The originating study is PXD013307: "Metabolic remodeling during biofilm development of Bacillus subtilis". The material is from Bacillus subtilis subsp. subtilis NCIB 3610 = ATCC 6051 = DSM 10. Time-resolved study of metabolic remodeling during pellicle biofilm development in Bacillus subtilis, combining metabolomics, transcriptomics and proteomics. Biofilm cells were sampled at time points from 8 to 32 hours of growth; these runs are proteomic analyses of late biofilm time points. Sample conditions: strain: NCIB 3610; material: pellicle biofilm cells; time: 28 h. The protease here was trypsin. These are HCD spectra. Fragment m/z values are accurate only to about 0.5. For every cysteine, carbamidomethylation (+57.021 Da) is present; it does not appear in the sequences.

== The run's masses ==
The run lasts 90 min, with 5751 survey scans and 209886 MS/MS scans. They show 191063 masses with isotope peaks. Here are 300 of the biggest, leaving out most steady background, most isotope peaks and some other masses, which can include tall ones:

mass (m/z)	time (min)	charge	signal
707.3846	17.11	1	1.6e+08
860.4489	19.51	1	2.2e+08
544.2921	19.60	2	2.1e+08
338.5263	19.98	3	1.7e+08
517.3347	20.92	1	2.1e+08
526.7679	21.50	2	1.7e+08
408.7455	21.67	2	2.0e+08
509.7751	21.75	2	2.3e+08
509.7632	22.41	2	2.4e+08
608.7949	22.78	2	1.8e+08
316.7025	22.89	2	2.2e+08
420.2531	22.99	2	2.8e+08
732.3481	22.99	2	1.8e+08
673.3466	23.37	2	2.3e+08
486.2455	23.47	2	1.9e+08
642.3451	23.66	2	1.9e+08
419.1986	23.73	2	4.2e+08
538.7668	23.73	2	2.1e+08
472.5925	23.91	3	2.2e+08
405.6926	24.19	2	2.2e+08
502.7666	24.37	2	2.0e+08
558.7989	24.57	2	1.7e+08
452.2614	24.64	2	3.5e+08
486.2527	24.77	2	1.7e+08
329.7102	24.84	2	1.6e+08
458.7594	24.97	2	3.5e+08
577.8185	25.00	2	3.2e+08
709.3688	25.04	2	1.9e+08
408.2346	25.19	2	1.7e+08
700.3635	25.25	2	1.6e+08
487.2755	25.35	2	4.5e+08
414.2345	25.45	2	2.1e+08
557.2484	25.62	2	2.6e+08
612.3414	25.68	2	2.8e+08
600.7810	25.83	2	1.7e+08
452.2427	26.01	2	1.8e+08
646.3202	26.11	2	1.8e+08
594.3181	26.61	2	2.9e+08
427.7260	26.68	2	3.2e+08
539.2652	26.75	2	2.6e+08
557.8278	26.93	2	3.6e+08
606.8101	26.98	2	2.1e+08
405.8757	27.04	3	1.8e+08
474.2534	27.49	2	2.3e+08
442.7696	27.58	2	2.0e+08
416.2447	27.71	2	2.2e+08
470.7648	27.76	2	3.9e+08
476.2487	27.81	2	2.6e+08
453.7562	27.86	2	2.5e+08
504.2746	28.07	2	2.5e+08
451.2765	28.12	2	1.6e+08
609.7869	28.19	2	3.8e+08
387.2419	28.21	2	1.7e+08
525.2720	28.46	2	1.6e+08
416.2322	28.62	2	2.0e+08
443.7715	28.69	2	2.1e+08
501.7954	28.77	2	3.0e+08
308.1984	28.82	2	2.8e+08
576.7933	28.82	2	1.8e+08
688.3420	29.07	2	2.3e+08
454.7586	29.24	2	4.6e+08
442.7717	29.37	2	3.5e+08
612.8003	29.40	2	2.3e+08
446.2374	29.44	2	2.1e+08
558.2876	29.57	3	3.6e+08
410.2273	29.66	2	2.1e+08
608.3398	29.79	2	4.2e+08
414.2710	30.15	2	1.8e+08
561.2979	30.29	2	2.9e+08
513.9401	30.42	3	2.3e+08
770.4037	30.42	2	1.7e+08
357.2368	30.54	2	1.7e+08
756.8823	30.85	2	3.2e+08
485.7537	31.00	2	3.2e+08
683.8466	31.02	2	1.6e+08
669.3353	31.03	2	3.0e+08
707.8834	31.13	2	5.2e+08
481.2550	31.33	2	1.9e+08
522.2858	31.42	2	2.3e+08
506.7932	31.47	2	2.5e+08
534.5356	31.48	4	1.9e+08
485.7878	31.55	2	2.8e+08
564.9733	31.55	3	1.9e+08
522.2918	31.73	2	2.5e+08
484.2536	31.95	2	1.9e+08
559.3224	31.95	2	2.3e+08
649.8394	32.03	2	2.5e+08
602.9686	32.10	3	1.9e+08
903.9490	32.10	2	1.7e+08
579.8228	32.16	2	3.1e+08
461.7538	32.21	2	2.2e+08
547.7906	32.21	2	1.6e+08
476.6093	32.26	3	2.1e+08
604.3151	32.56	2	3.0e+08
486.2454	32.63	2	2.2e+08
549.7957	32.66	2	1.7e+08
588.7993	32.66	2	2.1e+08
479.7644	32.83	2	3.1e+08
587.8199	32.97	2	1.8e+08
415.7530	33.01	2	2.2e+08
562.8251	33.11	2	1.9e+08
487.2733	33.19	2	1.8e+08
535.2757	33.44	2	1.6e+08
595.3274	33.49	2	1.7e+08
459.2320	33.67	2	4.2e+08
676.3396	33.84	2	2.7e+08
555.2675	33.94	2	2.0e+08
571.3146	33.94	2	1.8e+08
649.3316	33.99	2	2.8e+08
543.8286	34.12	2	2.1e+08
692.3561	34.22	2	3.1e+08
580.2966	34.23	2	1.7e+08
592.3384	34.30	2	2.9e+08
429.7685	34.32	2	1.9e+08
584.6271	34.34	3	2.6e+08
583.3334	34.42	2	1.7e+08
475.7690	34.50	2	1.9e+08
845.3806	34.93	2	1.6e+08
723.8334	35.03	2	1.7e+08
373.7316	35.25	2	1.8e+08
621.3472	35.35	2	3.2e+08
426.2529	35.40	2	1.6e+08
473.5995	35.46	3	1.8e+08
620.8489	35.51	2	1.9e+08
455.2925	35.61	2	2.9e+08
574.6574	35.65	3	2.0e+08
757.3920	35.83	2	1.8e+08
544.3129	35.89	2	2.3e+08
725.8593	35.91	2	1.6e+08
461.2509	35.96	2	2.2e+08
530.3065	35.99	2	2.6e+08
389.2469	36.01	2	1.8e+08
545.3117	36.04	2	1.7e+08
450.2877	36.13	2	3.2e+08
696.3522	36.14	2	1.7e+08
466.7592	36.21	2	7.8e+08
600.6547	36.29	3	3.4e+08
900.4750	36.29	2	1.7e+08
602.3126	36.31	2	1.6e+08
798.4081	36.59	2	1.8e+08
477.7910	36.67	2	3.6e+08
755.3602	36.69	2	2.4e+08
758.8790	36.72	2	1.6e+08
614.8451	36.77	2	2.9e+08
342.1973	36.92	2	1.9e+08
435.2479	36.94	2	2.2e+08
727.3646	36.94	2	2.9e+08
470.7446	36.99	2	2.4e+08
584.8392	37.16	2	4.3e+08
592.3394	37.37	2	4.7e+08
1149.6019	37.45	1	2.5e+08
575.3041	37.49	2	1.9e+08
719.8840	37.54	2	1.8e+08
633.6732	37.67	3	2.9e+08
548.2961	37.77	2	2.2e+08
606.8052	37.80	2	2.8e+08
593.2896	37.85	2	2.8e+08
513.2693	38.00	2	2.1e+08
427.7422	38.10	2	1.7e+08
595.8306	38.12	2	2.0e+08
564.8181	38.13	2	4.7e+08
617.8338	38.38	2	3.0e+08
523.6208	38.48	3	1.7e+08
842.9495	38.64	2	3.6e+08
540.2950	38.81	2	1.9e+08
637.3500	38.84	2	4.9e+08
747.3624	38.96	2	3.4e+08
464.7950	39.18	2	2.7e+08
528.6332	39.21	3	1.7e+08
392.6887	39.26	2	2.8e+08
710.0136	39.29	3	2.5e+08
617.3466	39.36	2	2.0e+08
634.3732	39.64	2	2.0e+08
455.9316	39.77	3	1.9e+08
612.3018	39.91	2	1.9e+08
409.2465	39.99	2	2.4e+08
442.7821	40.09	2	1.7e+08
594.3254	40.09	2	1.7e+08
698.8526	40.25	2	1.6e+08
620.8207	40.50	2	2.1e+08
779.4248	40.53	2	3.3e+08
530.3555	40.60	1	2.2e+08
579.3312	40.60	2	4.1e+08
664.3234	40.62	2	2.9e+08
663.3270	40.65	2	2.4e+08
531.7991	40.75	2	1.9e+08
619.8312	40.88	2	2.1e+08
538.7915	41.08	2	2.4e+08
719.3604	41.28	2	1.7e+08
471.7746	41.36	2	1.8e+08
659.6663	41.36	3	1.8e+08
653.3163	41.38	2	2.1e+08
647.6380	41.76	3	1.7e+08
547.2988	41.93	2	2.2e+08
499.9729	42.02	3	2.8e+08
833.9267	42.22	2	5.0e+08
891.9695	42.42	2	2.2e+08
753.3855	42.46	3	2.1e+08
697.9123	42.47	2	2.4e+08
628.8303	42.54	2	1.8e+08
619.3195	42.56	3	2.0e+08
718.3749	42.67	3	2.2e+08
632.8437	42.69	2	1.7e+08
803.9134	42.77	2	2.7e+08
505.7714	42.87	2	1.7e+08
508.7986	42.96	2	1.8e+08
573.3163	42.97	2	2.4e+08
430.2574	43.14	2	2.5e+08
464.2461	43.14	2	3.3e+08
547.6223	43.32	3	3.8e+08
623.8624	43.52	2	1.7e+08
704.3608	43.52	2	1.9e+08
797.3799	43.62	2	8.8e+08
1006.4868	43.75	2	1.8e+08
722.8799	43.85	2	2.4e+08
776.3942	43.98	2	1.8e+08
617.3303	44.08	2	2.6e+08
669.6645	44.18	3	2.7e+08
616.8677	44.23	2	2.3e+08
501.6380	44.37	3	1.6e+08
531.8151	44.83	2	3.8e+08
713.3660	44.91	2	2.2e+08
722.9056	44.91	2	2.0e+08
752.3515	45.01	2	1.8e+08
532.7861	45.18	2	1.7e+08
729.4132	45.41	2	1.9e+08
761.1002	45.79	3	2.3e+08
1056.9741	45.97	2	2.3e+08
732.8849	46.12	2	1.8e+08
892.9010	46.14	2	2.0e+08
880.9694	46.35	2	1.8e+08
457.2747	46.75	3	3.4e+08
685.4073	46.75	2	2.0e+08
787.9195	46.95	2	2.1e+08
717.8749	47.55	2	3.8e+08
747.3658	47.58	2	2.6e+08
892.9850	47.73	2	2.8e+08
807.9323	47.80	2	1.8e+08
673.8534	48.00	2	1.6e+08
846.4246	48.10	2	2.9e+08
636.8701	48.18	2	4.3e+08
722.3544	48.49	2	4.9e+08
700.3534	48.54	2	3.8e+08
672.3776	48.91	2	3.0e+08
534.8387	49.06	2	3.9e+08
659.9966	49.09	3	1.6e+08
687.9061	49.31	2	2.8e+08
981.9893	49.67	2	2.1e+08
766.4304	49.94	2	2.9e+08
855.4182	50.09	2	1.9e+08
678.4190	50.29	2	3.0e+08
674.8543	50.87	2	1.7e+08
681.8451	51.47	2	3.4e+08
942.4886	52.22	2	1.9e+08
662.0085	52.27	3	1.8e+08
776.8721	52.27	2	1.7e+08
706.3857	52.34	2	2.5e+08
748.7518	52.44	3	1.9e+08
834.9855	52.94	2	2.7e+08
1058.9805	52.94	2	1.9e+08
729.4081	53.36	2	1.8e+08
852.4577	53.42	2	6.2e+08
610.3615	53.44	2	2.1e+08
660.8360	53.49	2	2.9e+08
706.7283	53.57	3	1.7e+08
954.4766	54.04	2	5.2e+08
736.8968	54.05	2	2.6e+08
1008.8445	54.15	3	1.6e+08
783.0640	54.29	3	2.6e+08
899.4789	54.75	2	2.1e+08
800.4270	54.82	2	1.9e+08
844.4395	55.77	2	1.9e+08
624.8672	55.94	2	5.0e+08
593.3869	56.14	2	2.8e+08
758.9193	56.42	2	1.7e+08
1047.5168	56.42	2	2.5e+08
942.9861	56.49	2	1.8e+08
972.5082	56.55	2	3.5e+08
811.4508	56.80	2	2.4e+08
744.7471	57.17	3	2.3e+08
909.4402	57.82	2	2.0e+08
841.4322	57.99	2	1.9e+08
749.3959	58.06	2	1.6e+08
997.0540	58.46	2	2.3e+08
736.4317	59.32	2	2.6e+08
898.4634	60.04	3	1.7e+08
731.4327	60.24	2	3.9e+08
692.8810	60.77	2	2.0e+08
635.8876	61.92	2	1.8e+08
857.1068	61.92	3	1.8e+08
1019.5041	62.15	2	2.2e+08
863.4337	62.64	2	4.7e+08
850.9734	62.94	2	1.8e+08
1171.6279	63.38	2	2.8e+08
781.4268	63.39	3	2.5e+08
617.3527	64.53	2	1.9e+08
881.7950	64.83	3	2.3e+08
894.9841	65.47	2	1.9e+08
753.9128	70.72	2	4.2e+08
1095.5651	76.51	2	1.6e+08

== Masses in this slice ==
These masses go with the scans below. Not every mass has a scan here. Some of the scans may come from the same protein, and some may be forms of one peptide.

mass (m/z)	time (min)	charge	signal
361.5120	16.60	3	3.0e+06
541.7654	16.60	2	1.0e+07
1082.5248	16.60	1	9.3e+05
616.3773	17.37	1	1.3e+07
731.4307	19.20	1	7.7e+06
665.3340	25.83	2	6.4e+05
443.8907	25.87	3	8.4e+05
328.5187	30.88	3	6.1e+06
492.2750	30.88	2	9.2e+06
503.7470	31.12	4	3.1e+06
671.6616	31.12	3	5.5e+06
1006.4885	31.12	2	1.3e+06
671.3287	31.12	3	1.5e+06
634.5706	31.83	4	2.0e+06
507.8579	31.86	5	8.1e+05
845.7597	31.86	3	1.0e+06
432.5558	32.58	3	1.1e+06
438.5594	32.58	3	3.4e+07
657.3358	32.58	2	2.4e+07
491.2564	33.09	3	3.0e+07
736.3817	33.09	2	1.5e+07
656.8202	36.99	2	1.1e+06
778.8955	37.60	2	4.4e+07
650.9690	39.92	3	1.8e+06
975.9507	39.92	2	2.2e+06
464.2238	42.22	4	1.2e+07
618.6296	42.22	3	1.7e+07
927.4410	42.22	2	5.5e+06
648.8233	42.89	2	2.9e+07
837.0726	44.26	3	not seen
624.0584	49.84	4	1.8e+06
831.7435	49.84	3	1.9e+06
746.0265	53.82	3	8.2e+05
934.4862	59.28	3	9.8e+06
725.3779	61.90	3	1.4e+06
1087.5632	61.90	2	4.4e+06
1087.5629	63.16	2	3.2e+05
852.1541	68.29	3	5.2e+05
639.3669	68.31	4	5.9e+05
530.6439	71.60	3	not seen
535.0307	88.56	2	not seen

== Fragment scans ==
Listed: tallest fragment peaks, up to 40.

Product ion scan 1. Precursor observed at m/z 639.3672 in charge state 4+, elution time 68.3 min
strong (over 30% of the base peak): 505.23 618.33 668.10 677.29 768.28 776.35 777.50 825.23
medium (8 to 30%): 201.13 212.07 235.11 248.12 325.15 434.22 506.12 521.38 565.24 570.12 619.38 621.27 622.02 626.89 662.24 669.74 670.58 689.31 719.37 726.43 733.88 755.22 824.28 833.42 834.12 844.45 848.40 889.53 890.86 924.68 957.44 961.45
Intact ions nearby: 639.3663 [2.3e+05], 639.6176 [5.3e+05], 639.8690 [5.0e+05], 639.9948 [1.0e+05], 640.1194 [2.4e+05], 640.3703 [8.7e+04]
Fragment assignments:
| m/z | ion |
|---|---|
| 248.12 | y2 +TK |
| 434.22 | y4 +SV |
| 505.23 | y5 +A |
| 618.33 | y6 +L |
| 689.31 | y7 +A |
| 776.35 | y8 +S |
| 889.53 | y9 +L |
| 201.13 | b2 +SI |
| 621.27 | b10 2+ |
| 669.74 | b11 2+ +P |
| 726.43 | b12 2+ +I |
| 833.42 | b14 2+ +TI |
| 677.29 | b6-H2O |
| 924.68 | b16-H2O 2+ |
| 506.12 | y5 isotope |
| 619.38 | y6 isotope |
Proposed sequence: SIPHFLNRFEPITILSALASVTK (0.99)

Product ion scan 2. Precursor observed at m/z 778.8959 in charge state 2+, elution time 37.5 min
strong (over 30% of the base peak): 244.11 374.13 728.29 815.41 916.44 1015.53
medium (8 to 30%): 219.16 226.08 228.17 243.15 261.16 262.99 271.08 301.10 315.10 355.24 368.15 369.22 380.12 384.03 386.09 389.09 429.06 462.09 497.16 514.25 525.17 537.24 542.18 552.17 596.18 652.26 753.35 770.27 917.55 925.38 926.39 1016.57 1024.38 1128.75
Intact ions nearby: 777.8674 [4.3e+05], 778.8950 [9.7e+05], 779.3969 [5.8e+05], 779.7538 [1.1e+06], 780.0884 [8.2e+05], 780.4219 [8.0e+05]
Fragment assignments:
| m/z | ion |
|---|---|
| 374.13 | y4 |
| 728.29 | y7 +PQE |
| 815.41 | y8 +S |
| 916.44 | y9 +T |
| 1015.53 | y10 +V |
| 315.10 | b3 +AGW |
| 429.06 | b4 +N |
| 542.18 | b5 +L |
| 228.17 | y2-H2O |
| 525.17 | b5-NH3 |
| 514.25 | a5 |
| 917.55 | y9 isotope |
| 1016.57 | y10 isotope |
Proposed sequence: AGWNLVTSPQEGAAR (0.99)

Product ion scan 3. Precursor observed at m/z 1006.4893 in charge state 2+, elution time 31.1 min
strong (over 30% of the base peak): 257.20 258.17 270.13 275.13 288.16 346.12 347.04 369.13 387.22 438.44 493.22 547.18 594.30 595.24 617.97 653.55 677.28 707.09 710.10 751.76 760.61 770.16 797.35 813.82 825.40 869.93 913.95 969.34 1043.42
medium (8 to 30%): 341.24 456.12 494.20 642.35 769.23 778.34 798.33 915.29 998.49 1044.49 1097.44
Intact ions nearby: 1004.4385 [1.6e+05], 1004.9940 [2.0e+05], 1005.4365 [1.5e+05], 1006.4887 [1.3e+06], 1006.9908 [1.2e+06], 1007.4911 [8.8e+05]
Fragment assignments:
| m/z | ion |
|---|---|
| 275.13 | y2 +QK |
| 346.12 | y3 +A |
| 493.22 | y4 +F |
| 594.30 | y5 +T |
| 778.34 | y7 +AL |
| 915.29 | y8 +H |
| 1043.42 | y10 +GA |
| 677.28 | y13 2+ +HGD |
| 813.82 | y15 2+ +CI |
| 913.95 | y17 2+ +TV |
| 288.16 | b3 +ADT |
| 387.22 | b4 +V |
| 547.18 | b5 +C |
| 797.35 | b7 +IH |
| 969.34 | b9 +GD |
| 1097.44 | b11 +GA |
| 257.20 | y2-H2O |
| 270.13 | b3-H2O |
| 369.13 | b4-H2O |
| 642.35 | b6-H2O |
| 769.23 | a7 |
| 494.20 | y4 isotope |
| 1044.49 | y10 isotope |
Proposed sequence: ADTVCIHGDGAHALTFAQK (0.99)

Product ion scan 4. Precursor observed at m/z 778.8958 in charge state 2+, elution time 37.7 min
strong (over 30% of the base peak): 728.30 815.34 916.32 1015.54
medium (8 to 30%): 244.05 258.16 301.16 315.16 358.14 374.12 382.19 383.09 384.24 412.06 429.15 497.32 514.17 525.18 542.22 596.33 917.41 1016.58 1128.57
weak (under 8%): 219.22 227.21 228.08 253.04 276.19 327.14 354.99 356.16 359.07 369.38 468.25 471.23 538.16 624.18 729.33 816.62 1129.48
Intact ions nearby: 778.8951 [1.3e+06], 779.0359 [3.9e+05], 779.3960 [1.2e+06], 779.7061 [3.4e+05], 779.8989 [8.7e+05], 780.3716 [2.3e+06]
Same precursor as scan 2 and at about the same time. Recurring here: that scan's b3, b4, b5, y4, y7, y8, y9 and y10.
Fragment assignments:
| m/z | ion |
|---|---|
| 374.12 | y4 |
| 728.30 | y7 +PQE |
| 815.34 | y8 +S |
| 916.32 | y9 +T |
| 1015.54 | y10 +V |
| 1128.57 | y11 +L |
| 315.16 | b3 +AGW |
| 429.15 | b4 +N |
| 542.22 | b5 +L |
| 228.08 | y2-H2O |
| 412.06 | b4-NH3 |
| 525.18 | b5-NH3 |
| 624.18 | b6-NH3 |
| 514.17 | a5 |
| 729.33 | y7 isotope |
| 917.41 | y9 isotope |
| 1016.58 | y10 isotope |
| 1129.48 | y11 isotope |
Proposed sequence: AGWNLVTSPQEGAAR (0.99)

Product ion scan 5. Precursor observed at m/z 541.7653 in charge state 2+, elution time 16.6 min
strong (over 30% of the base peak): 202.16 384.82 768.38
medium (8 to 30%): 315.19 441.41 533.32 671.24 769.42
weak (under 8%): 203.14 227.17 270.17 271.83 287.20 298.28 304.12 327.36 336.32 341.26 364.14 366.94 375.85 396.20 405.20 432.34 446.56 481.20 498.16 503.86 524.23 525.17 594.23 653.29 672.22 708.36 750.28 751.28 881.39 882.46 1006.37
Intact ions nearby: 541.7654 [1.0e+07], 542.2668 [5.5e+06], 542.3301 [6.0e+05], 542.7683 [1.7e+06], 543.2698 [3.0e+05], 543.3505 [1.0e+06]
Fragment assignments:
| m/z | ion |
|---|---|
| 304.12 | y2 +ER |
| 405.20 | y3 +T |
| 271.83 | y4 2+ +H |
| 671.24 | y5 +E |
| 768.38 | y6 +P |
| 384.82 | y6 2+ |
| 881.39 | y7 +L |
| 441.41 | y7 2+ |
| 202.16 | b2 +SN |
| 315.19 | b3 +L |
| 653.29 | y5-H2O |
| 750.28 | y6-H2O |
| 375.85 | y6-H2O 2+ |
| 672.22 | y5 isotope |
| 769.42 | y6 isotope |
| 882.46 | y7 isotope |
Proposed sequence: SNLPEHTER (0.99)

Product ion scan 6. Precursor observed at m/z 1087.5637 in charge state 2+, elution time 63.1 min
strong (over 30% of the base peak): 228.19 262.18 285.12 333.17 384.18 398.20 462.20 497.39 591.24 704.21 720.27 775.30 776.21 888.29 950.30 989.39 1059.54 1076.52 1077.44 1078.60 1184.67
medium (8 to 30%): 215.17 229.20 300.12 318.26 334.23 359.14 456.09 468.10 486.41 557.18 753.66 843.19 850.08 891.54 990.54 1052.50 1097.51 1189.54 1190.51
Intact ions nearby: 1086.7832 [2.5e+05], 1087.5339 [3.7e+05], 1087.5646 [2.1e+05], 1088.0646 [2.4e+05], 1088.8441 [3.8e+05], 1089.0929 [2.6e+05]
Fragment assignments:
| m/z | ion |
|---|---|
| 262.18 | y2 +SR |
| 720.27 | y6 |
| 950.30 | y8 +TE |
| 1097.51 | y9 +F |
| 1184.67 | y10 +S |
| 228.19 | b2 +NI |
| 285.12 | b3 +G |
| 398.20 | b4 +L |
| 497.39 | b5 +V |
| 1059.54 | b11-H2O |
| 1078.60 | precursor-H2O 2+ |
Proposed sequence: NIGLVGTFSTSFTEPFTISR (0.90)

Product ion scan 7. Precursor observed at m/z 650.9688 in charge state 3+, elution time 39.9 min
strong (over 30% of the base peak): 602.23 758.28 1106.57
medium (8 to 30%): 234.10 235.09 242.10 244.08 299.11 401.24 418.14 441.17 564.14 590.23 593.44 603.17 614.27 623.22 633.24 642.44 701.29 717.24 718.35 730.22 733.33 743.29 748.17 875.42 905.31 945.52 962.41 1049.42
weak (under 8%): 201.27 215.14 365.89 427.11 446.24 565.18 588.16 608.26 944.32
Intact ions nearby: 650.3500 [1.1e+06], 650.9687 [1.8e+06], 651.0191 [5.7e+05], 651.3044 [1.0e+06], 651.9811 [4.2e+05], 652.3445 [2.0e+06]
Fragment assignments:
| m/z | ion |
|---|---|
| 441.17 | y3 +YMK |
| 588.16 | y4 +F |
| 717.24 | y5 +E |
| 944.32 | y7 +NI |
| 602.23 | y10 2+ +AST |
| 235.09 | b2 +HP |
| 564.14 | b5 +DVD |
| 748.17 | b7 +PS |
| 593.44 | y10-H2O 2+ |
| 730.22 | b7-H2O |
| 401.24 | b8-H2O 2+ |
| 633.24 | a6 |
| 565.18 | b5 isotope |
Proposed sequence: HPDVDPSASTNIEFYMK (0.90)

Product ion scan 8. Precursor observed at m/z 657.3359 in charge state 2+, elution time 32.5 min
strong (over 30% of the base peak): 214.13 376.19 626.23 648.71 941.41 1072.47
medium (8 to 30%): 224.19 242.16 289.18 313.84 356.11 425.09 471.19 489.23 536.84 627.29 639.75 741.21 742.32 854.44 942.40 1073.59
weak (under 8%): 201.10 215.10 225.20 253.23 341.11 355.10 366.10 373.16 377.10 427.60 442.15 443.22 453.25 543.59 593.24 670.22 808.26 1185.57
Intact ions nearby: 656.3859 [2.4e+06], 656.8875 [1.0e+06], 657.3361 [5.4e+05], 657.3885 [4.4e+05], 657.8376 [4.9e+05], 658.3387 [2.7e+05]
Fragment assignments:
| m/z | ion |
|---|---|
| 289.18 | y3 +GGR |
| 376.19 | y4 +S |
| 489.23 | y5 +I |
| 626.23 | y6 +H |
| 313.84 | y6 2+ |
| 741.21 | y7 +D |
| 854.44 | y8 +L |
| 427.60 | y8 2+ |
| 941.41 | y9 +S |
| 1072.47 | y10 +M |
| 536.84 | y10 2+ |
| 1185.57 | y11 +L |
| 593.24 | y11 2+ |
| 242.16 | b2 +QL |
| 373.16 | b3 +M |
| 224.19 | b2-H2O |
| 355.10 | b3-H2O |
| 356.11 | b3-NH3 |
| 442.15 | b4-H2O |
| 443.22 | b4-NH3 |
| 670.22 | b6-H2O |
| 808.26 | b7-NH3 |
| 214.13 | a2 |
| 471.19 | y5-H2O or y9 2+ |
| 648.71 | precursor-H2O 2+ |
| 377.10 | y4 isotope |
| 627.29 | y6 isotope |
| 742.32 | y7 isotope |
| 942.40 | y9 isotope |
| 1073.59 | y10 isotope |
Proposed sequence: QLMSLDHISGGR (0.99)

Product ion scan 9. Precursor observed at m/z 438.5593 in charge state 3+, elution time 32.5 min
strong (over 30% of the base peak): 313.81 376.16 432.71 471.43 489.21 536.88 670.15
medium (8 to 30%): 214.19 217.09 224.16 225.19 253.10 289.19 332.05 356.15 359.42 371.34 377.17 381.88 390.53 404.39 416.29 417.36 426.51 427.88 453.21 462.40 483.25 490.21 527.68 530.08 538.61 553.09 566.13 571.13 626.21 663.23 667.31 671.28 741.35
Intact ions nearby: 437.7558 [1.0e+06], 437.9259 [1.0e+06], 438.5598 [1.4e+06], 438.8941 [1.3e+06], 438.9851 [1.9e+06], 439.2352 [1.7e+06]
Same neutral mass as scan 8, in a different charge state and at about the same time. Recurring here: scan 8's y3, y4, y5, y6, y6 2+, y7, y8 2+ and y10 2+.
Fragment assignments:
| m/z | ion |
|---|---|
| 289.19 | y3 +GGR |
| 376.16 | y4 +S |
| 489.21 | y5 +I |
| 626.21 | y6 +H |
| 313.81 | y6 2+ |
| 741.35 | y7 +D |
| 371.34 | y7 2+ |
| 427.88 | y8 2+ +L |
| 471.43 | y9 2+ +S |
| 536.88 | y10 2+ +M |
| 224.16 | b2-H2O |
| 356.15 | b3-NH3 |
| 214.19 | a2 or y2-H2O |
| 432.71 | precursor-H2O 3+ |
| 377.17 | y4 isotope |
| 490.21 | y5 isotope |
Proposed sequence: QLMSLDHISGGR (0.99)

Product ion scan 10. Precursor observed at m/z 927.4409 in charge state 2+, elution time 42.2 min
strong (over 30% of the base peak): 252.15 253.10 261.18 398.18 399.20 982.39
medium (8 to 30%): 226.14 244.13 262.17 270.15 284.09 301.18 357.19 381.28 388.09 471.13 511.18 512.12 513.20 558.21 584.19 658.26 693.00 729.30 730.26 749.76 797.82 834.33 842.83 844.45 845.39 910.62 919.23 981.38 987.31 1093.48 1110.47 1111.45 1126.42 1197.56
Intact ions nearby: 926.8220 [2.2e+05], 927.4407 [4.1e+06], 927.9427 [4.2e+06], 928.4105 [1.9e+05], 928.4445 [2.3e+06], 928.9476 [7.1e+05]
Fragment assignments:
| m/z | ion |
|---|---|
| 261.18 | y2 +NK |
| 398.18 | y3 +H |
| 511.18 | y4 +I |
| 658.26 | y5 +F |
| 729.30 | y6 +A |
| 844.45 | y7 +D |
| 981.38 | y8 +H |
| 1110.47 | y9 +E |
| 749.76 | y12 2+ +NSW |
| 842.83 | y13 2+ +W |
| 357.19 | b3 +GLW |
| 471.13 | b4 +N |
| 558.21 | b5 +S |
| 244.13 | y2-NH3 |
| 982.39 | a8 |
| 399.20 | y3 isotope |
Proposed sequence: GLWNSWEHDAFIHNK (0.99)

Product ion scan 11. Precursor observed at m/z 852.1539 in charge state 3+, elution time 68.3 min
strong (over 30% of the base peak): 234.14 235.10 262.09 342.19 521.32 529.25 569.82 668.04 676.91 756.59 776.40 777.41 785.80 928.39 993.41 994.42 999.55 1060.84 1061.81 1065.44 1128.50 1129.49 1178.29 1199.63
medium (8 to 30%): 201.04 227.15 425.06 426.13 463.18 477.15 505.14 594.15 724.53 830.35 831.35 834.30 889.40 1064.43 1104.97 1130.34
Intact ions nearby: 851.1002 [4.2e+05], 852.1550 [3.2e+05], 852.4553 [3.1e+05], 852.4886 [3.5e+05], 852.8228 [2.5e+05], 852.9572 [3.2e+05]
The same neutral mass as scan 1, at another charge and at about the same time. Shared peaks include scan 1's b2, y5, y8 and y9.
Fragment assignments:
| m/z | ion |
|---|---|
| 505.14 | y5 |
| 776.40 | y8 +SAL |
| 889.40 | y9 +L |
| 1060.84 | y19 2+ |
| 785.80 | y21 3+ +PH |
| 201.04 | b2 +SI |
| 1104.97 | b20 2+ |
Proposed sequence: SIPHFLNRFEPITILSALASVTK (0.90)

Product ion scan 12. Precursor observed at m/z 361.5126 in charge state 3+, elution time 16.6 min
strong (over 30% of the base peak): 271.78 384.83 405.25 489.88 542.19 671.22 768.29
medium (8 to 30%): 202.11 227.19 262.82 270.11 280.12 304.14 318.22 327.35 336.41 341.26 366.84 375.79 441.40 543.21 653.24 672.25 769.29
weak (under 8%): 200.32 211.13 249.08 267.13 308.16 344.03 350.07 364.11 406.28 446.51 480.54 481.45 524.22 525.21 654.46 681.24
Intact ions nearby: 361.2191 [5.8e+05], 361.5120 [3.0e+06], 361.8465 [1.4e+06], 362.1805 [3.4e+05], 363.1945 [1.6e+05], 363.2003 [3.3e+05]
Same neutral mass as scan 5, in a different charge state and at about the same time. Shared peaks include that scan's b2, y2, y3, y4 2+, y5, y6, y6 2+ and y7 2+.
Fragment assignments:
| m/z | ion |
|---|---|
| 304.14 | y2 +ER |
| 405.25 | y3 +T |
| 542.19 | y4 +H |
| 271.78 | y4 2+ |
| 671.22 | y5 +E |
| 336.41 | y5 2+ |
| 768.29 | y6 +P |
| 384.83 | y6 2+ |
| 441.40 | y7 2+ +L |
| 202.11 | b2 +SN |
| 653.24 | y5-H2O |
| 327.35 | y5-H2O 2+ |
| 375.79 | y6-H2O 2+ |
| 406.28 | y3 isotope |
| 543.21 | y4 isotope |
| 672.25 | y5 isotope |
| 769.29 | y6 isotope |
Proposed sequence: SNLPEHTER (0.99)

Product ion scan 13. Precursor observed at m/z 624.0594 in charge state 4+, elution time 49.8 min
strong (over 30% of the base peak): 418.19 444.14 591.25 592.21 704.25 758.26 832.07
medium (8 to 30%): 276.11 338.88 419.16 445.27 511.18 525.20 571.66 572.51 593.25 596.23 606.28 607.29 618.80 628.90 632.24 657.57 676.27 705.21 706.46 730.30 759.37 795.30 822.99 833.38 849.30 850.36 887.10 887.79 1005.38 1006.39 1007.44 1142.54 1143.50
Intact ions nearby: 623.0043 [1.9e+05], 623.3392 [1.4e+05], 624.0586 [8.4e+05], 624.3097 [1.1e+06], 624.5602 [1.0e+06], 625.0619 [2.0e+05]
Fragment assignments:
| m/z | ion |
|---|---|
| 418.19 | y3 +GWR |
| 849.30 | y8 |
| 1005.38 | y10 +GV |
| 1142.54 | y11 +H |
| 571.66 | y11 2+ |
| 758.26 | y15 2+ |
| 444.14 | b4 |
| 591.25 | b5 +F |
| 704.25 | b6 +I |
| 822.99 | b15 2+ |
| 676.27 | b12 2+ or a6 |
| 419.16 | y3 isotope |
| 445.27 | b4 isotope |
| 705.21 | b6 isotope |
| 1006.39 | y10 isotope |
Proposed sequence: TRADFIQFGAMIHGVGGTTDGWR (0.90)

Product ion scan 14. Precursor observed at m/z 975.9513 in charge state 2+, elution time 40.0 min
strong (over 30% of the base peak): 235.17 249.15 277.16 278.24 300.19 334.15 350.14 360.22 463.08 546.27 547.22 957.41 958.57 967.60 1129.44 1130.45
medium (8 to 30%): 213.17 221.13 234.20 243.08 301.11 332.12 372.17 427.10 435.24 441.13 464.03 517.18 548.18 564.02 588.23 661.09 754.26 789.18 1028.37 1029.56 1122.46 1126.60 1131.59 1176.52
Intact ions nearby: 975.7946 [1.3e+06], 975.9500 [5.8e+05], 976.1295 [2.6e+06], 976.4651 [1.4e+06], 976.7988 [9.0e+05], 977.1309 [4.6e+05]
Same neutral mass as scan 7, at another charge and at about the same time. Shared peaks include that scan's b2, y3 and y4.
Fragment assignments:
| m/z | ion |
|---|---|
| 441.13 | y3 +YMK |
| 588.23 | y4 +F |
| 235.17 | b2 +HP |
| 350.14 | b3 +D |
| 661.09 | b6 +VDP |
| 332.12 | b3-H2O |
| 546.27 | b5-H2O |
| 547.22 | b5-H2O isotope |
Proposed sequence: HPDVDPSASTNIEFYMK (0.90)

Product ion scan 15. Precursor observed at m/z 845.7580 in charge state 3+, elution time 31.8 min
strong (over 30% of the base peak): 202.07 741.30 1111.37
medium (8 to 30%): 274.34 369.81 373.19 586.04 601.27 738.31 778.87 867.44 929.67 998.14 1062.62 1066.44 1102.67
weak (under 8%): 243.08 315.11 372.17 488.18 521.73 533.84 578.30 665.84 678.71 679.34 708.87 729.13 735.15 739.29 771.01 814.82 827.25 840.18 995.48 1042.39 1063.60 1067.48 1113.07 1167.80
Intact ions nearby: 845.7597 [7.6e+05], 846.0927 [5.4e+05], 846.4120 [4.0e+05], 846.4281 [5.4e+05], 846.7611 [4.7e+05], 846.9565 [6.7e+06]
Relative to scan 5, the neutral mass is about 1452.74 Da heavier. The peaks in common include that scan's b2 and b3. Moved by the same mass, divided by the ion's charge: scan 5's y4 2+ to 998.14 (y16 2+ here), y6 2+ to 1111.37 (y18 2+ here), y7 2+ to 1167.80 (y19 2+ here).
Fragment assignments:
| m/z | ion |
|---|---|
| 274.34 | y2 +VR |
| 373.19 | y3 +V |
| 488.18 | y4 +D |
| 601.27 | y5 +L |
| 738.31 | y6 +H |
| 369.81 | y6 2+ |
| 867.44 | y7 +E |
| 995.48 | y8 +Q |
| 1066.44 | y9 +A |
| 533.84 | y9 2+ |
| 929.67 | y15 2+ |
| 998.14 | y16 2+ +H |
| 665.84 | y16 3+ |
| 1062.62 | y17 2+ +E |
| 708.87 | y17 3+ |
| 1111.37 | y18 2+ +P |
| 741.30 | y18 3+ |
| 1167.80 | y19 2+ +L |
| 778.87 | y19 3+ |
| 202.07 | b2 +SN |
| 315.11 | b3 +L |
| 678.71 | b11 2+ |
| 771.01 | b13 2+ +IA |
| 739.29 | y6 isotope |
| 1067.48 | y9 isotope |
Proposed sequence: SNLPEHTERYEIAQEHLDVVR (0.99)

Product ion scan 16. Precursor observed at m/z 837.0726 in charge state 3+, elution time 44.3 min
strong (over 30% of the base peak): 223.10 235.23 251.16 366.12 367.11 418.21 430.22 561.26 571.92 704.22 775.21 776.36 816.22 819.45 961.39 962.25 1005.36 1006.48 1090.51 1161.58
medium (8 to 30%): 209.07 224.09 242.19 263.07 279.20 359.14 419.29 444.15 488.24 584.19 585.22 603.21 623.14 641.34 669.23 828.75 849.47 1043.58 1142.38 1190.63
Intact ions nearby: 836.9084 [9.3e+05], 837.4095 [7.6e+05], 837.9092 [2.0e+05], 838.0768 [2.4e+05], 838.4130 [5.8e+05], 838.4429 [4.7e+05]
Against scan 13, the neutral mass is about 15.99 Da heavier. Shared peaks include scan 13's b4, b6, y3, y8, y10, y11 and y11 2+.
Fragment assignments:
| m/z | ion |
|---|---|
| 418.21 | y3 +GWR |
| 849.47 | y8 |
| 1005.36 | y10 +GV |
| 1142.38 | y11 +H |
| 571.92 | y11 2+ |
| 444.15 | b4 |
| 704.22 | b6 +FI |
| 961.39 | b8-H2O |
| 1090.51 | b10-NH3 or y20 2+ |
| 419.29 | y3 isotope |
Proposed sequence: TRADFIQFGAM[+15.9949]IHGVGGTTDGWR (0.90)

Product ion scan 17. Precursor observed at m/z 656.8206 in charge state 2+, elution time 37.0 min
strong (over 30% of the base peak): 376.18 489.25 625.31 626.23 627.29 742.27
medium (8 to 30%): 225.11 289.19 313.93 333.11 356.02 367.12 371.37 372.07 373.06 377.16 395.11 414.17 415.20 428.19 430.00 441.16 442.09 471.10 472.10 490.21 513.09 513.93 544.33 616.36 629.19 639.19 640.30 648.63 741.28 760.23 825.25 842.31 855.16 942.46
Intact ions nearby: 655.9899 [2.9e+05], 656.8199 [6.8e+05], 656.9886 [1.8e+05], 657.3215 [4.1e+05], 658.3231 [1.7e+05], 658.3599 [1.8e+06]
Relative to scan 9, the neutral mass is about 1.03 Da lighter. Shared peaks include scan 9's y3, y4, y5, y7 and y7 2+.
Fragment assignments:
| m/z | ion |
|---|---|
| 289.19 | y3 +GGR |
| 376.18 | y4 +S |
| 489.25 | y5 +I |
| 741.28 | y7 +DH |
| 371.37 | y7 2+ |
| 225.11 | b2 +[-17.0265]-QL |
| 372.07 | b3 +M[+15.9949] |
| 441.16 | b4-H2O |
Proposed sequence: [-17.0265]-QLM[+15.9949]SLDHISGGR (0.99)

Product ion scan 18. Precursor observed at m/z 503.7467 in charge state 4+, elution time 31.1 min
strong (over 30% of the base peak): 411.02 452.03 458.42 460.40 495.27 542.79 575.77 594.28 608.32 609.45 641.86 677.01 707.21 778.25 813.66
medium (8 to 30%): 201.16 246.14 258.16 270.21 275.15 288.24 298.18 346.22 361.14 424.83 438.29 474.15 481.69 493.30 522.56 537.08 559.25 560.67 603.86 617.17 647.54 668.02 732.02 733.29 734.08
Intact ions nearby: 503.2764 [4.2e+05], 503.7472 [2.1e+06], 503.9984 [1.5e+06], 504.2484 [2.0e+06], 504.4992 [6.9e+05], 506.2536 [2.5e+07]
Same neutral mass as scan 3, in a different charge state and at about the same time. Recurring here: that scan's y2, y3, y4, y5, y7, y13 2+ and y15 2+.
Fragment assignments:
| m/z | ion |
|---|---|
| 275.15 | y2 +QK |
| 346.22 | y3 +A |
| 493.30 | y4 +F |
| 594.28 | y5 +T |
| 707.21 | y6 +L |
| 778.25 | y7 +A |
| 522.56 | y10 2+ +GAH |
| 608.32 | y12 2+ +GD |
| 677.01 | y13 2+ +H |
| 733.29 | y14 2+ +I |
| 813.66 | y15 2+ +C |
| 542.79 | y15 3+ |
| 575.77 | y16 3+ +V |
| 609.45 | y17 3+ +T |
Proposed sequence: ADTVCIHGDGAHALTFAQK (0.99)

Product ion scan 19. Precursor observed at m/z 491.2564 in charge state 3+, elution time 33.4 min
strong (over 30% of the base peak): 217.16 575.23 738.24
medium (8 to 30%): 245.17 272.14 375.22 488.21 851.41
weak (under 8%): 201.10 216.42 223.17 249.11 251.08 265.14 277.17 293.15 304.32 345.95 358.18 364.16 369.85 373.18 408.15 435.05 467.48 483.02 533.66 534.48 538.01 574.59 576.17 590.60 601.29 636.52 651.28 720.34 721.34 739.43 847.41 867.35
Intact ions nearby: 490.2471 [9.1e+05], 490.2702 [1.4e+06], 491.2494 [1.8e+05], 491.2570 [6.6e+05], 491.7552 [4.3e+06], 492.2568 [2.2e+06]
Against scan 15, the neutral mass is about 1063.50 Da lighter. Recurring here: that scan's y4, y6, y6 2+ and y9 2+.
Fragment assignments:
| m/z | ion |
|---|---|
| 488.21 | y4 |
| 738.24 | y6 +HL |
| 369.85 | y6 2+ |
| 533.66 | y9 2+ +AQE |
| 293.15 | b2 +YE |
| 720.34 | y6-H2O |
| 265.14 | a2 |
| 721.34 | y6-H2O isotope |
| 739.43 | y6 isotope |
Proposed sequence: YEIAQEHLDVVR (0.99)

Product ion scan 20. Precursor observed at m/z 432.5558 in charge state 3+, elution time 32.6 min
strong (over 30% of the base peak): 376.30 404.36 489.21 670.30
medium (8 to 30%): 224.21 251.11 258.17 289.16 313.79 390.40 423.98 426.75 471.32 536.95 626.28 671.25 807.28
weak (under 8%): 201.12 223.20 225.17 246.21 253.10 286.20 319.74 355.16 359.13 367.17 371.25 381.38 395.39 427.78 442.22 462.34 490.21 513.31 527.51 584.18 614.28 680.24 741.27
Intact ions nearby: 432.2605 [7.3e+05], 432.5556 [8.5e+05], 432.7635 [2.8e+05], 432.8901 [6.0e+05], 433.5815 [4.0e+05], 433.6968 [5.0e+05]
Relative to scan 9, this peptide measures about 18.01 Da lighter. Recurring here: scan 9's y3, y4, y5, y6, y6 2+, y7 and y7 2+. Shifted by that mass, divided by the ion's charge: scan 9's y9 2+ to 462.34.
Fragment assignments:
| m/z | ion |
|---|---|
| 289.16 | y3 +GGR |
| 376.30 | y4 +S |
| 489.21 | y5 +I |
| 626.28 | y6 +H |
| 313.79 | y6 2+ |
| 741.27 | y7 +D |
| 371.25 | y7 2+ |
| 462.34 | y9 2+ +S[-18.0106]L |
| 584.18 | y11 2+ +LM |
| 442.22 | b4 |
| 670.30 | b6 +LD |
| 807.28 | b7 +H |
| 404.36 | b7 2+ |
| 359.13 | y4-NH3 |
| 471.32 | y5-H2O |
| 355.16 | b3-H2O |
| 426.75 | precursor-H2O 3+ |
| 490.21 | y5 isotope |
| 671.25 | b6 isotope |
Proposed sequence: QLMS[-18.0106]LDHISGGR (0.85)

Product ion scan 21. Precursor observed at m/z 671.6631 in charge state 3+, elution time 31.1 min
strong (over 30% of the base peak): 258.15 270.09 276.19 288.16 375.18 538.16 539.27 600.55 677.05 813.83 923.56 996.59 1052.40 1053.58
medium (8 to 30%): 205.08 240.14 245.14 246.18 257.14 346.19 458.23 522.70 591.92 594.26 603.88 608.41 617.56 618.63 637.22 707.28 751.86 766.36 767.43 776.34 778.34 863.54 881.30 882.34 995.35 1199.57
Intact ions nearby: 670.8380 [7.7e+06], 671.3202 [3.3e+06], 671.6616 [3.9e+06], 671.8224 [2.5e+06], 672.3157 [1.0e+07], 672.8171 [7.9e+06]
Fragment assignments:
| m/z | ion |
|---|---|
| 346.19 | y3 +AQK |
| 594.26 | y5 +TF |
| 707.28 | y6 +L |
| 778.34 | y7 +A |
| 458.23 | y8 2+ +H |
| 522.70 | y10 2+ +GA |
| 608.41 | y12 2+ +GD |
| 677.05 | y13 2+ +H |
| 813.83 | y15 2+ +CI |
| 288.16 | b3 +ADT |
| 257.14 | y2-H2O |
| 258.15 | y2-NH3 |
| 270.09 | b3-H2O |
Proposed sequence: ADTVCIHGDGAHALTFAQK with an M+1 precursor (0.99)

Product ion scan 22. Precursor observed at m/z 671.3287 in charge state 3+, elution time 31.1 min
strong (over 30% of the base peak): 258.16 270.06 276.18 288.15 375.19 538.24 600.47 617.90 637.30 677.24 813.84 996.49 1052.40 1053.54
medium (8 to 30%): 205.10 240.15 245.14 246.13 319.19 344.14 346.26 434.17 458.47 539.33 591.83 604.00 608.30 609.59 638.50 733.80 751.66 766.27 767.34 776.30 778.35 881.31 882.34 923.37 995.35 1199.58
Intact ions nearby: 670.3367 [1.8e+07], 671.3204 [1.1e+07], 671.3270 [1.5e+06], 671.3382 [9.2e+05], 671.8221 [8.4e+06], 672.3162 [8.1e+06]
The same neutral mass as scan 3, at another charge and at about the same time. Shared peaks include scan 3's b3, y3, y7, y13 2+ and y15 2+.
Fragment assignments:
| m/z | ion |
|---|---|
| 346.26 | y3 +AQK |
| 778.35 | y7 |
| 458.47 | y8 2+ +H |
| 608.30 | y12 2+ |
| 677.24 | y13 2+ +H |
| 733.80 | y14 2+ +I |
| 813.84 | y15 2+ +C |
| 609.59 | y17 3+ +TV |
| 288.15 | b3 +ADT |
| 617.90 | b12 2+ |
| 258.16 | y2-NH3 |
| 270.06 | b3-H2O |
Proposed sequence: ADTVCIHGDGAHALTFAQK (0.90)

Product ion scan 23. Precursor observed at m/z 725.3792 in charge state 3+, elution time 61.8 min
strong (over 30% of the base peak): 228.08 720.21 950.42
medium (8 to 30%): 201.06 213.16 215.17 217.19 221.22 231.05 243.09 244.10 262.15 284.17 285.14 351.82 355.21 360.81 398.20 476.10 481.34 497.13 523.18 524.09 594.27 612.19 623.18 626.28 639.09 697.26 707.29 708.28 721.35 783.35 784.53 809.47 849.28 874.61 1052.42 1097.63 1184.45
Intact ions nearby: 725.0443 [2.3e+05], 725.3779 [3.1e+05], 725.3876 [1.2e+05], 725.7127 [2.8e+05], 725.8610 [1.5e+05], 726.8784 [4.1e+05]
The same neutral mass as scan 6, in a different charge state. Recurring here: scan 6's b3, b4, b5, y2, y6, y8, y9 and y10.
Fragment assignments:
| m/z | ion |
|---|---|
| 262.15 | y2 +SR |
| 476.10 | y4 +TI |
| 623.18 | y5 +F |
| 720.21 | y6 +P |
| 360.81 | y6 2+ |
| 849.28 | y7 +E |
| 950.42 | y8 +T |
| 1097.63 | y9 +F |
| 1184.45 | y10 +S |
| 228.08 | b2 +NI |
| 285.14 | b3 +G |
| 398.20 | b4 +L |
| 497.13 | b5 +V |
| 721.35 | y6 isotope |
Proposed sequence: NIGLVGTFSTSFTEPFTISR (0.99)

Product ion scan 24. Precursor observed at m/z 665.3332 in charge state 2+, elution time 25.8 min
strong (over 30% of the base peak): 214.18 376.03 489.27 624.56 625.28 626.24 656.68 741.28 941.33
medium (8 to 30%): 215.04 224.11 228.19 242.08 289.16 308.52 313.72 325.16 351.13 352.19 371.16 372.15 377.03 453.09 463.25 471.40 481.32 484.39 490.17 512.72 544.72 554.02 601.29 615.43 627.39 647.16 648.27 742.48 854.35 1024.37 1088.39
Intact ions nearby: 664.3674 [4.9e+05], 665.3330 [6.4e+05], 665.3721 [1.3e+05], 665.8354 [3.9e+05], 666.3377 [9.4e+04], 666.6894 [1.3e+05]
Relative to scan 8, the neutral mass is about 15.99 Da heavier. Recurring here: scan 8's y3, y4, y5, y6, y6 2+, y7, y8 and y9. Shifted by that mass, divided by the ion's charge: scan 8's y10 to 1088.39, y10 2+ to 544.72, y11 2+ to 601.29.
Fragment assignments:
| m/z | ion |
|---|---|
| 289.16 | y3 +GGR |
| 376.03 | y4 +S |
| 489.27 | y5 +I |
| 626.24 | y6 +H |
| 313.72 | y6 2+ |
| 741.28 | y7 +D |
| 854.35 | y8 +L |
| 941.33 | y9 +S |
| 471.40 | y9 2+ |
| 1088.39 | y10 +M[+15.9949] |
| 544.72 | y10 2+ |
| 601.29 | y11 2+ +L |
| 242.08 | b2 +QL |
| 224.11 | b2-H2O |
| 372.15 | b3-NH3 |
| 1024.37 | b9-NH3 |
| 214.18 | a2 |
| 371.16 | b3-H2O or y7 2+ |
| 656.68 | precursor-H2O 2+ |
| 377.03 | y4 isotope |
| 490.17 | y5 isotope |
| 627.39 | y6 isotope |
Proposed sequence: QLM[+15.9949]SLDHISGGR (0.99)

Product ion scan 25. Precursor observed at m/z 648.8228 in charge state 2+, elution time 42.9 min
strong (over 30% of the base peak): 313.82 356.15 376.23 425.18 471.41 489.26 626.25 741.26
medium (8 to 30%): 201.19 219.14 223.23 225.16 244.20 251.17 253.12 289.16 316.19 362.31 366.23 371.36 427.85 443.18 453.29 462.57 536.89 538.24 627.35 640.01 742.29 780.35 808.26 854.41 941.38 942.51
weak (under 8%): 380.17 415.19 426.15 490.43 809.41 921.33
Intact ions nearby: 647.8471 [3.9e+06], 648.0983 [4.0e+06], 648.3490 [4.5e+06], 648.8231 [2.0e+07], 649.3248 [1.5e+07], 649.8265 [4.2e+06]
Against scan 17, the neutral mass is about 16.00 Da lighter. Shared peaks include scan 17's b2, y3, y4, y5, y7 and y7 2+. Moved by the same mass: scan 17's b3 to 356.15.
Fragment assignments:
| m/z | ion |
|---|---|
| 289.16 | y3 +GGR |
| 376.23 | y4 +S |
| 489.26 | y5 +I |
| 626.25 | y6 +H |
| 313.82 | y6 2+ |
| 741.26 | y7 +D |
| 371.36 | y7 2+ |
| 854.41 | y8 +L |
| 427.85 | y8 2+ |
| 941.38 | y9 +S |
| 471.41 | y9 2+ |
| 536.89 | y10 2+ +M |
| 225.16 | b2 +[-17.0265]-QL |
| 356.15 | b3 +M |
| 443.18 | b4 +S |
| 808.26 | b7 +LDH |
| 921.33 | b8 +I |
| 362.31 | y7-H2O 2+ |
| 425.18 | b4-H2O |
| 538.24 | b5-H2O |
| 415.19 | a4 |
| 780.35 | a7 |
| 640.01 | precursor-H2O 2+ |
| 490.43 | y5 isotope |
| 627.35 | y6 isotope |
| 742.29 | y7 isotope |
| 809.41 | b7 isotope |
| 942.51 | y9 isotope |
Proposed sequence: [-17.0265]-QLMSLDHISGGR (0.99)

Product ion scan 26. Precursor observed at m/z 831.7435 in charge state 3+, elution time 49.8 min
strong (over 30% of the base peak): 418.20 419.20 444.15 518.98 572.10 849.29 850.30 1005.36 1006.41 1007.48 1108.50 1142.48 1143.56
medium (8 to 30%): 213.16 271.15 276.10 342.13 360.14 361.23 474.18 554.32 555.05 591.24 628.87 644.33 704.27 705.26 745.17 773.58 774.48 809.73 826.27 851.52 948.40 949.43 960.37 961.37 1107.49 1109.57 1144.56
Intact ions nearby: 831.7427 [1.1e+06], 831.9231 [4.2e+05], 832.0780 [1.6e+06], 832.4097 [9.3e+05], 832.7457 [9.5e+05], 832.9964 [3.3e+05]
The same neutral mass as scan 13, at another charge and at about the same time. Recurring here: scan 13's b4, b5, b6, y3, y8, y10, y11 and y11 2+.
Fragment assignments:
| m/z | ion |
|---|---|
| 418.20 | y3 +GWR |
| 849.29 | y8 |
| 948.40 | y9 +V |
| 1005.36 | y10 +G |
| 1142.48 | y11 +H |
| 572.10 | y11 2+ |
| 444.15 | b4 |
| 591.24 | b5 +F |
| 704.27 | b6 +I |
| 518.98 | b9 2+ +QFG |
| 1107.49 | b10 +A |
| 554.32 | b10 2+ |
| 745.17 | b13 2+ +MIH |
| 773.58 | b14 2+ +G |
| 961.37 | b8-H2O |
Proposed sequence: TRADFIQFGAMIHGVGGTTDGWR (0.99)

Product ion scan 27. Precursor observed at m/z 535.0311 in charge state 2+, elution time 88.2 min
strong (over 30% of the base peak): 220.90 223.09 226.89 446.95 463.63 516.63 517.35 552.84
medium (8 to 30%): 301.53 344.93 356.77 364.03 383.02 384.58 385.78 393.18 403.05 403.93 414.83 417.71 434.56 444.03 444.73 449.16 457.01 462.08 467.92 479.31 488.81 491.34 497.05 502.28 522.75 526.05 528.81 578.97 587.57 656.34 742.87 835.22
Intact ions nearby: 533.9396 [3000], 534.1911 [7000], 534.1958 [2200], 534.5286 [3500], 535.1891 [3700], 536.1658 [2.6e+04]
Fragment assignments: none made
Proposed sequence: no peptide assigned

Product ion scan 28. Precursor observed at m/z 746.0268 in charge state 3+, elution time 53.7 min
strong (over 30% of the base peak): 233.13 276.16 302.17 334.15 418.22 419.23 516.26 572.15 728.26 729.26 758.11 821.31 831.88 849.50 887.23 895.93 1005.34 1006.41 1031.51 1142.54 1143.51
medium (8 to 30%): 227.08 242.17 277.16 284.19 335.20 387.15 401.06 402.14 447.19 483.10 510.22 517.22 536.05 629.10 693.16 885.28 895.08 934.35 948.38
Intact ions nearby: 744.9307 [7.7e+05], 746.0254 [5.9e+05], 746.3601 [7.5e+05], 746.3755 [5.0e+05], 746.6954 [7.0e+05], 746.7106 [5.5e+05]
Compared with scan 13, this peptide measures about 257.15 Da lighter. Shared peaks include that scan's y3, y8, y10, y11, y11 2+ and y15 2+. Shifted by that mass: that scan's b5 to 334.15 (b3 here), b6 to 447.19 (b4 here).
Fragment assignments:
| m/z | ion |
|---|---|
| 418.22 | y3 +GWR |
| 849.50 | y8 |
| 948.38 | y9 +V |
| 1005.34 | y10 +G |
| 1142.54 | y11 +H |
| 572.15 | y11 2+ |
| 758.11 | y15 2+ |
| 831.88 | y16 2+ +F |
| 334.15 | b3 +ADF |
| 447.19 | b4 +I |
| 1031.51 | b20 2+ |
| 516.26 | y4-NH3 |
| 517.22 | y4-NH3 isotope |
Proposed sequence: ADFIQFGAMIHGVGGTTDGWR (0.99)

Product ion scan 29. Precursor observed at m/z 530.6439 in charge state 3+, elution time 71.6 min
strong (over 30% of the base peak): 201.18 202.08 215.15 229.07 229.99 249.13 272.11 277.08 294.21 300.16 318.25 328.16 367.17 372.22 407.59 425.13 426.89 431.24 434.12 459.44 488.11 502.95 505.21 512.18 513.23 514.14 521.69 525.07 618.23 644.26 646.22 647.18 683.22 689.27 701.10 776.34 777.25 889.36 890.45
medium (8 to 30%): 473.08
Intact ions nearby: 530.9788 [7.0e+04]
Compared with scan 1, the neutral mass is about 964.53 Da lighter. Recurring here: scan 1's y4, y5, y6, y7, y8 and y9.
Fragment assignments:
| m/z | ion |
|---|---|
| 434.12 | y4 |
| 505.21 | y5 +A |
| 618.23 | y6 +L |
| 689.27 | y7 +A |
| 776.34 | y8 +S |
| 889.36 | y9 +L |
| 277.08 | b2 +FE |
| 407.59 | b7 2+ |
| 777.25 | y8 isotope |
Proposed sequence: FEPITILSALASVTK (0.99)

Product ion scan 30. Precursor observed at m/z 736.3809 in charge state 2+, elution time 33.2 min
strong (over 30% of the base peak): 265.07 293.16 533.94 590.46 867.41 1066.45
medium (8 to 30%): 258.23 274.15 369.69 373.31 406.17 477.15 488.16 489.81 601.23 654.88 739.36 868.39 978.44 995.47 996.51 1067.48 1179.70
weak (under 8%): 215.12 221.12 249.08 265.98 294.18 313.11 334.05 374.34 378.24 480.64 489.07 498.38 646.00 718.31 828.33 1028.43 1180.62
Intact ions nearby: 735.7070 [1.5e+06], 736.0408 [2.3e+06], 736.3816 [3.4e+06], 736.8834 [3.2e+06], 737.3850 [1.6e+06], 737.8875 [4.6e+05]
The same neutral mass as scan 19, in a different charge state and at about the same time. Shared peaks include scan 19's b2, y4, y6 2+ and y9 2+.
Fragment assignments:
| m/z | ion |
|---|---|
| 274.15 | y2 +VR |
| 373.31 | y3 +V |
| 488.16 | y4 +D |
| 601.23 | y5 +L |
| 369.69 | y6 2+ +H |
| 867.41 | y7 +E |
| 995.47 | y8 +Q |
| 498.38 | y8 2+ |
| 1066.45 | y9 +A |
| 533.94 | y9 2+ |
| 1179.70 | y10 +I |
| 590.46 | y10 2+ |
| 654.88 | y11 2+ +E |
| 293.16 | b2 +YE |
| 406.17 | b3 +I |
| 477.15 | b4 +A |
| 978.44 | y8-NH3 |
| 646.00 | y11-H2O 2+ |
| 265.07 | a2 |
| 378.24 | a3 |
| 374.34 | y3 isotope |
| 489.07 | y4 isotope |
| 868.39 | y7 isotope |
| 996.51 | y8 isotope |
| 1067.48 | y9 isotope |
Proposed sequence: YEIAQEHLDVVR (0.99)

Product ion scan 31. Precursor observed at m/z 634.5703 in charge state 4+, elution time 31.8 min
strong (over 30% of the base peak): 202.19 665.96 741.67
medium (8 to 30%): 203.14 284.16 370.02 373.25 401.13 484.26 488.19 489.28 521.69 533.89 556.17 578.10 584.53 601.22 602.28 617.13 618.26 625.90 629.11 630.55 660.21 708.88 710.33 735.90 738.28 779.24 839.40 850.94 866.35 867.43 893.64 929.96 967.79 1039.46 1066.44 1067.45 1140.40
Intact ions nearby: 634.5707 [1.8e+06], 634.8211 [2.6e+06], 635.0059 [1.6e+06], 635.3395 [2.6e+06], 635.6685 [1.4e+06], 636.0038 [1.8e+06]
Same neutral mass as scan 15, in a different charge state and at about the same time. The peaks in common include that scan's y4, y5, y6, y9, y9 2+, y15 2+, y16 3+ and y17 3+.
Fragment assignments:
| m/z | ion |
|---|---|
| 373.25 | y3 +VVR |
| 488.19 | y4 +D |
| 601.22 | y5 +L |
| 738.28 | y6 +H |
| 1066.44 | y9 +AQE |
| 533.89 | y9 2+ |
| 929.96 | y15 2+ |
| 665.96 | y16 3+ +H |
| 708.88 | y17 3+ +E |
| 202.19 | b2 +SN |
| 779.24 | b7 |
| 967.79 | b16 2+ |
| 660.21 | b6-H2O |
| 602.28 | y5 isotope |
| 1067.45 | y9 isotope |
Proposed sequence: SNLPEHTERYEIAQEHLDVVR (0.99)

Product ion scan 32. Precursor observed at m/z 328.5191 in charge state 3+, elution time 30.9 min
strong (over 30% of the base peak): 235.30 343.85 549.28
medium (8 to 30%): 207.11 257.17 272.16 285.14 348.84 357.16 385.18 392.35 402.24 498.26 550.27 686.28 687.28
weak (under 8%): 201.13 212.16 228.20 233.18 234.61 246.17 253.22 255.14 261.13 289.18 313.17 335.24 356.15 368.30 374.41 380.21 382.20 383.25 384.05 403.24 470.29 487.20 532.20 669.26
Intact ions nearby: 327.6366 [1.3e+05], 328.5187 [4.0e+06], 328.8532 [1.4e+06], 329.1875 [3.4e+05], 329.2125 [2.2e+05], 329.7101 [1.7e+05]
Fragment assignments:
| m/z | ion |
|---|---|
| 289.18 | y2 +NR |
| 402.24 | y3 +L |
| 549.28 | y4 +F |
| 686.28 | y5 +H |
| 343.85 | y5 2+ |
| 392.35 | y6 2+ +P |
| 201.13 | b2 +SI |
| 272.16 | y2-NH3 |
| 385.18 | y3-NH3 |
| 403.24 | y3 isotope |
| 550.27 | y4 isotope |
| 687.28 | y5 isotope |
Proposed sequence: SIPHFLNR (0.99)

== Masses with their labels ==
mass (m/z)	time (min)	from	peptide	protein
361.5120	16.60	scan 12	SNLPEHTER	cmoJ
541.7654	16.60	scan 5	SNLPEHTER	cmoJ
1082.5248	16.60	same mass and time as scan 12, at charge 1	SNLPEHTER	cmoJ
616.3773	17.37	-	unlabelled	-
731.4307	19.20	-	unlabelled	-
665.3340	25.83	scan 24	QLM[+15.9949]SLDHISGGR	cmoJ
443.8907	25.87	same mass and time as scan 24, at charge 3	QLM[+15.9949]SLDHISGGR	cmoJ
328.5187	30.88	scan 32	SIPHFLNR	cmoJ
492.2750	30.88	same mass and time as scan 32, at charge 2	SIPHFLNR	cmoJ
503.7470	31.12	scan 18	ADTVCIHGDGAHALTFAQK	pxpA
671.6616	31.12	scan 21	ADTVCIHGDGAHALTFAQK with an M+1 precursor	pxpA
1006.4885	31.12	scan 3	ADTVCIHGDGAHALTFAQK	pxpA
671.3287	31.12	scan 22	ADTVCIHGDGAHALTFAQK	pxpA
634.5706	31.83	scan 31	SNLPEHTERYEIAQEHLDVVR	cmoJ
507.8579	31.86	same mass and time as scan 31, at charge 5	SNLPEHTERYEIAQEHLDVVR	cmoJ
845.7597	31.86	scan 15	SNLPEHTERYEIAQEHLDVVR	cmoJ
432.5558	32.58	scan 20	QLMS[-18.0106]LDHISGGR	cmoJ
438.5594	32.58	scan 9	QLMSLDHISGGR	cmoJ
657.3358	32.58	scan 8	QLMSLDHISGGR	cmoJ
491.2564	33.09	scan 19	YEIAQEHLDVVR	cmoJ
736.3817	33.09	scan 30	YEIAQEHLDVVR	cmoJ
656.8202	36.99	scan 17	[-17.0265]-QLM[+15.9949]SLDHISGGR	cmoJ
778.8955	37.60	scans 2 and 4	AGWNLVTSPQEGAAR	cmoJ
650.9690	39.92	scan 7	HPDVDPSASTNIEFYMK	cmoJ
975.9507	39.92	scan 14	HPDVDPSASTNIEFYMK	cmoJ
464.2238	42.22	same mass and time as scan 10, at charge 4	GLWNSWEHDAFIHNK	cmoJ
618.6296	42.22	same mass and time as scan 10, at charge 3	GLWNSWEHDAFIHNK	cmoJ
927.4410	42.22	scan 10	GLWNSWEHDAFIHNK	cmoJ
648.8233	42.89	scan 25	[-17.0265]-QLMSLDHISGGR	cmoJ
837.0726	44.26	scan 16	TRADFIQFGAM[+15.9949]IHGVGGTTDGWR	cmoJ
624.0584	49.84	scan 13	TRADFIQFGAMIHGVGGTTDGWR	cmoJ
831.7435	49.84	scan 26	TRADFIQFGAMIHGVGGTTDGWR	cmoJ
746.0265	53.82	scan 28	ADFIQFGAMIHGVGGTTDGWR	cmoJ
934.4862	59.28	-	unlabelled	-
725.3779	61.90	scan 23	NIGLVGTFSTSFTEPFTISR	cmoJ
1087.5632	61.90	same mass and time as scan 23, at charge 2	NIGLVGTFSTSFTEPFTISR	cmoJ
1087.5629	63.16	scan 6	NIGLVGTFSTSFTEPFTISR	cmoJ
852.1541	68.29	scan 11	SIPHFLNRFEPITILSALASVTK	cmoJ
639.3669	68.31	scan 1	SIPHFLNRFEPITILSALASVTK	cmoJ
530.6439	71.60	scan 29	FEPITILSALASVTK	cmoJ
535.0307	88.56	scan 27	unlabelled	-

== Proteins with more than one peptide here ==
- Scans 1, 2, 4, 5, 6, 7, 8, 9, 10, 11, 12, 13, 14, 15, 16, 17, 19, 20, 23, 24, 25, 26, 28, 29, 30, 31 and 32: 13 peptides of N-acetyl-S-alkylcysteine sulfoxide monooxygenase (cmoJ, O34974). These scans cover residues 2-41, 66-135 and 140-175 of its 442 residues.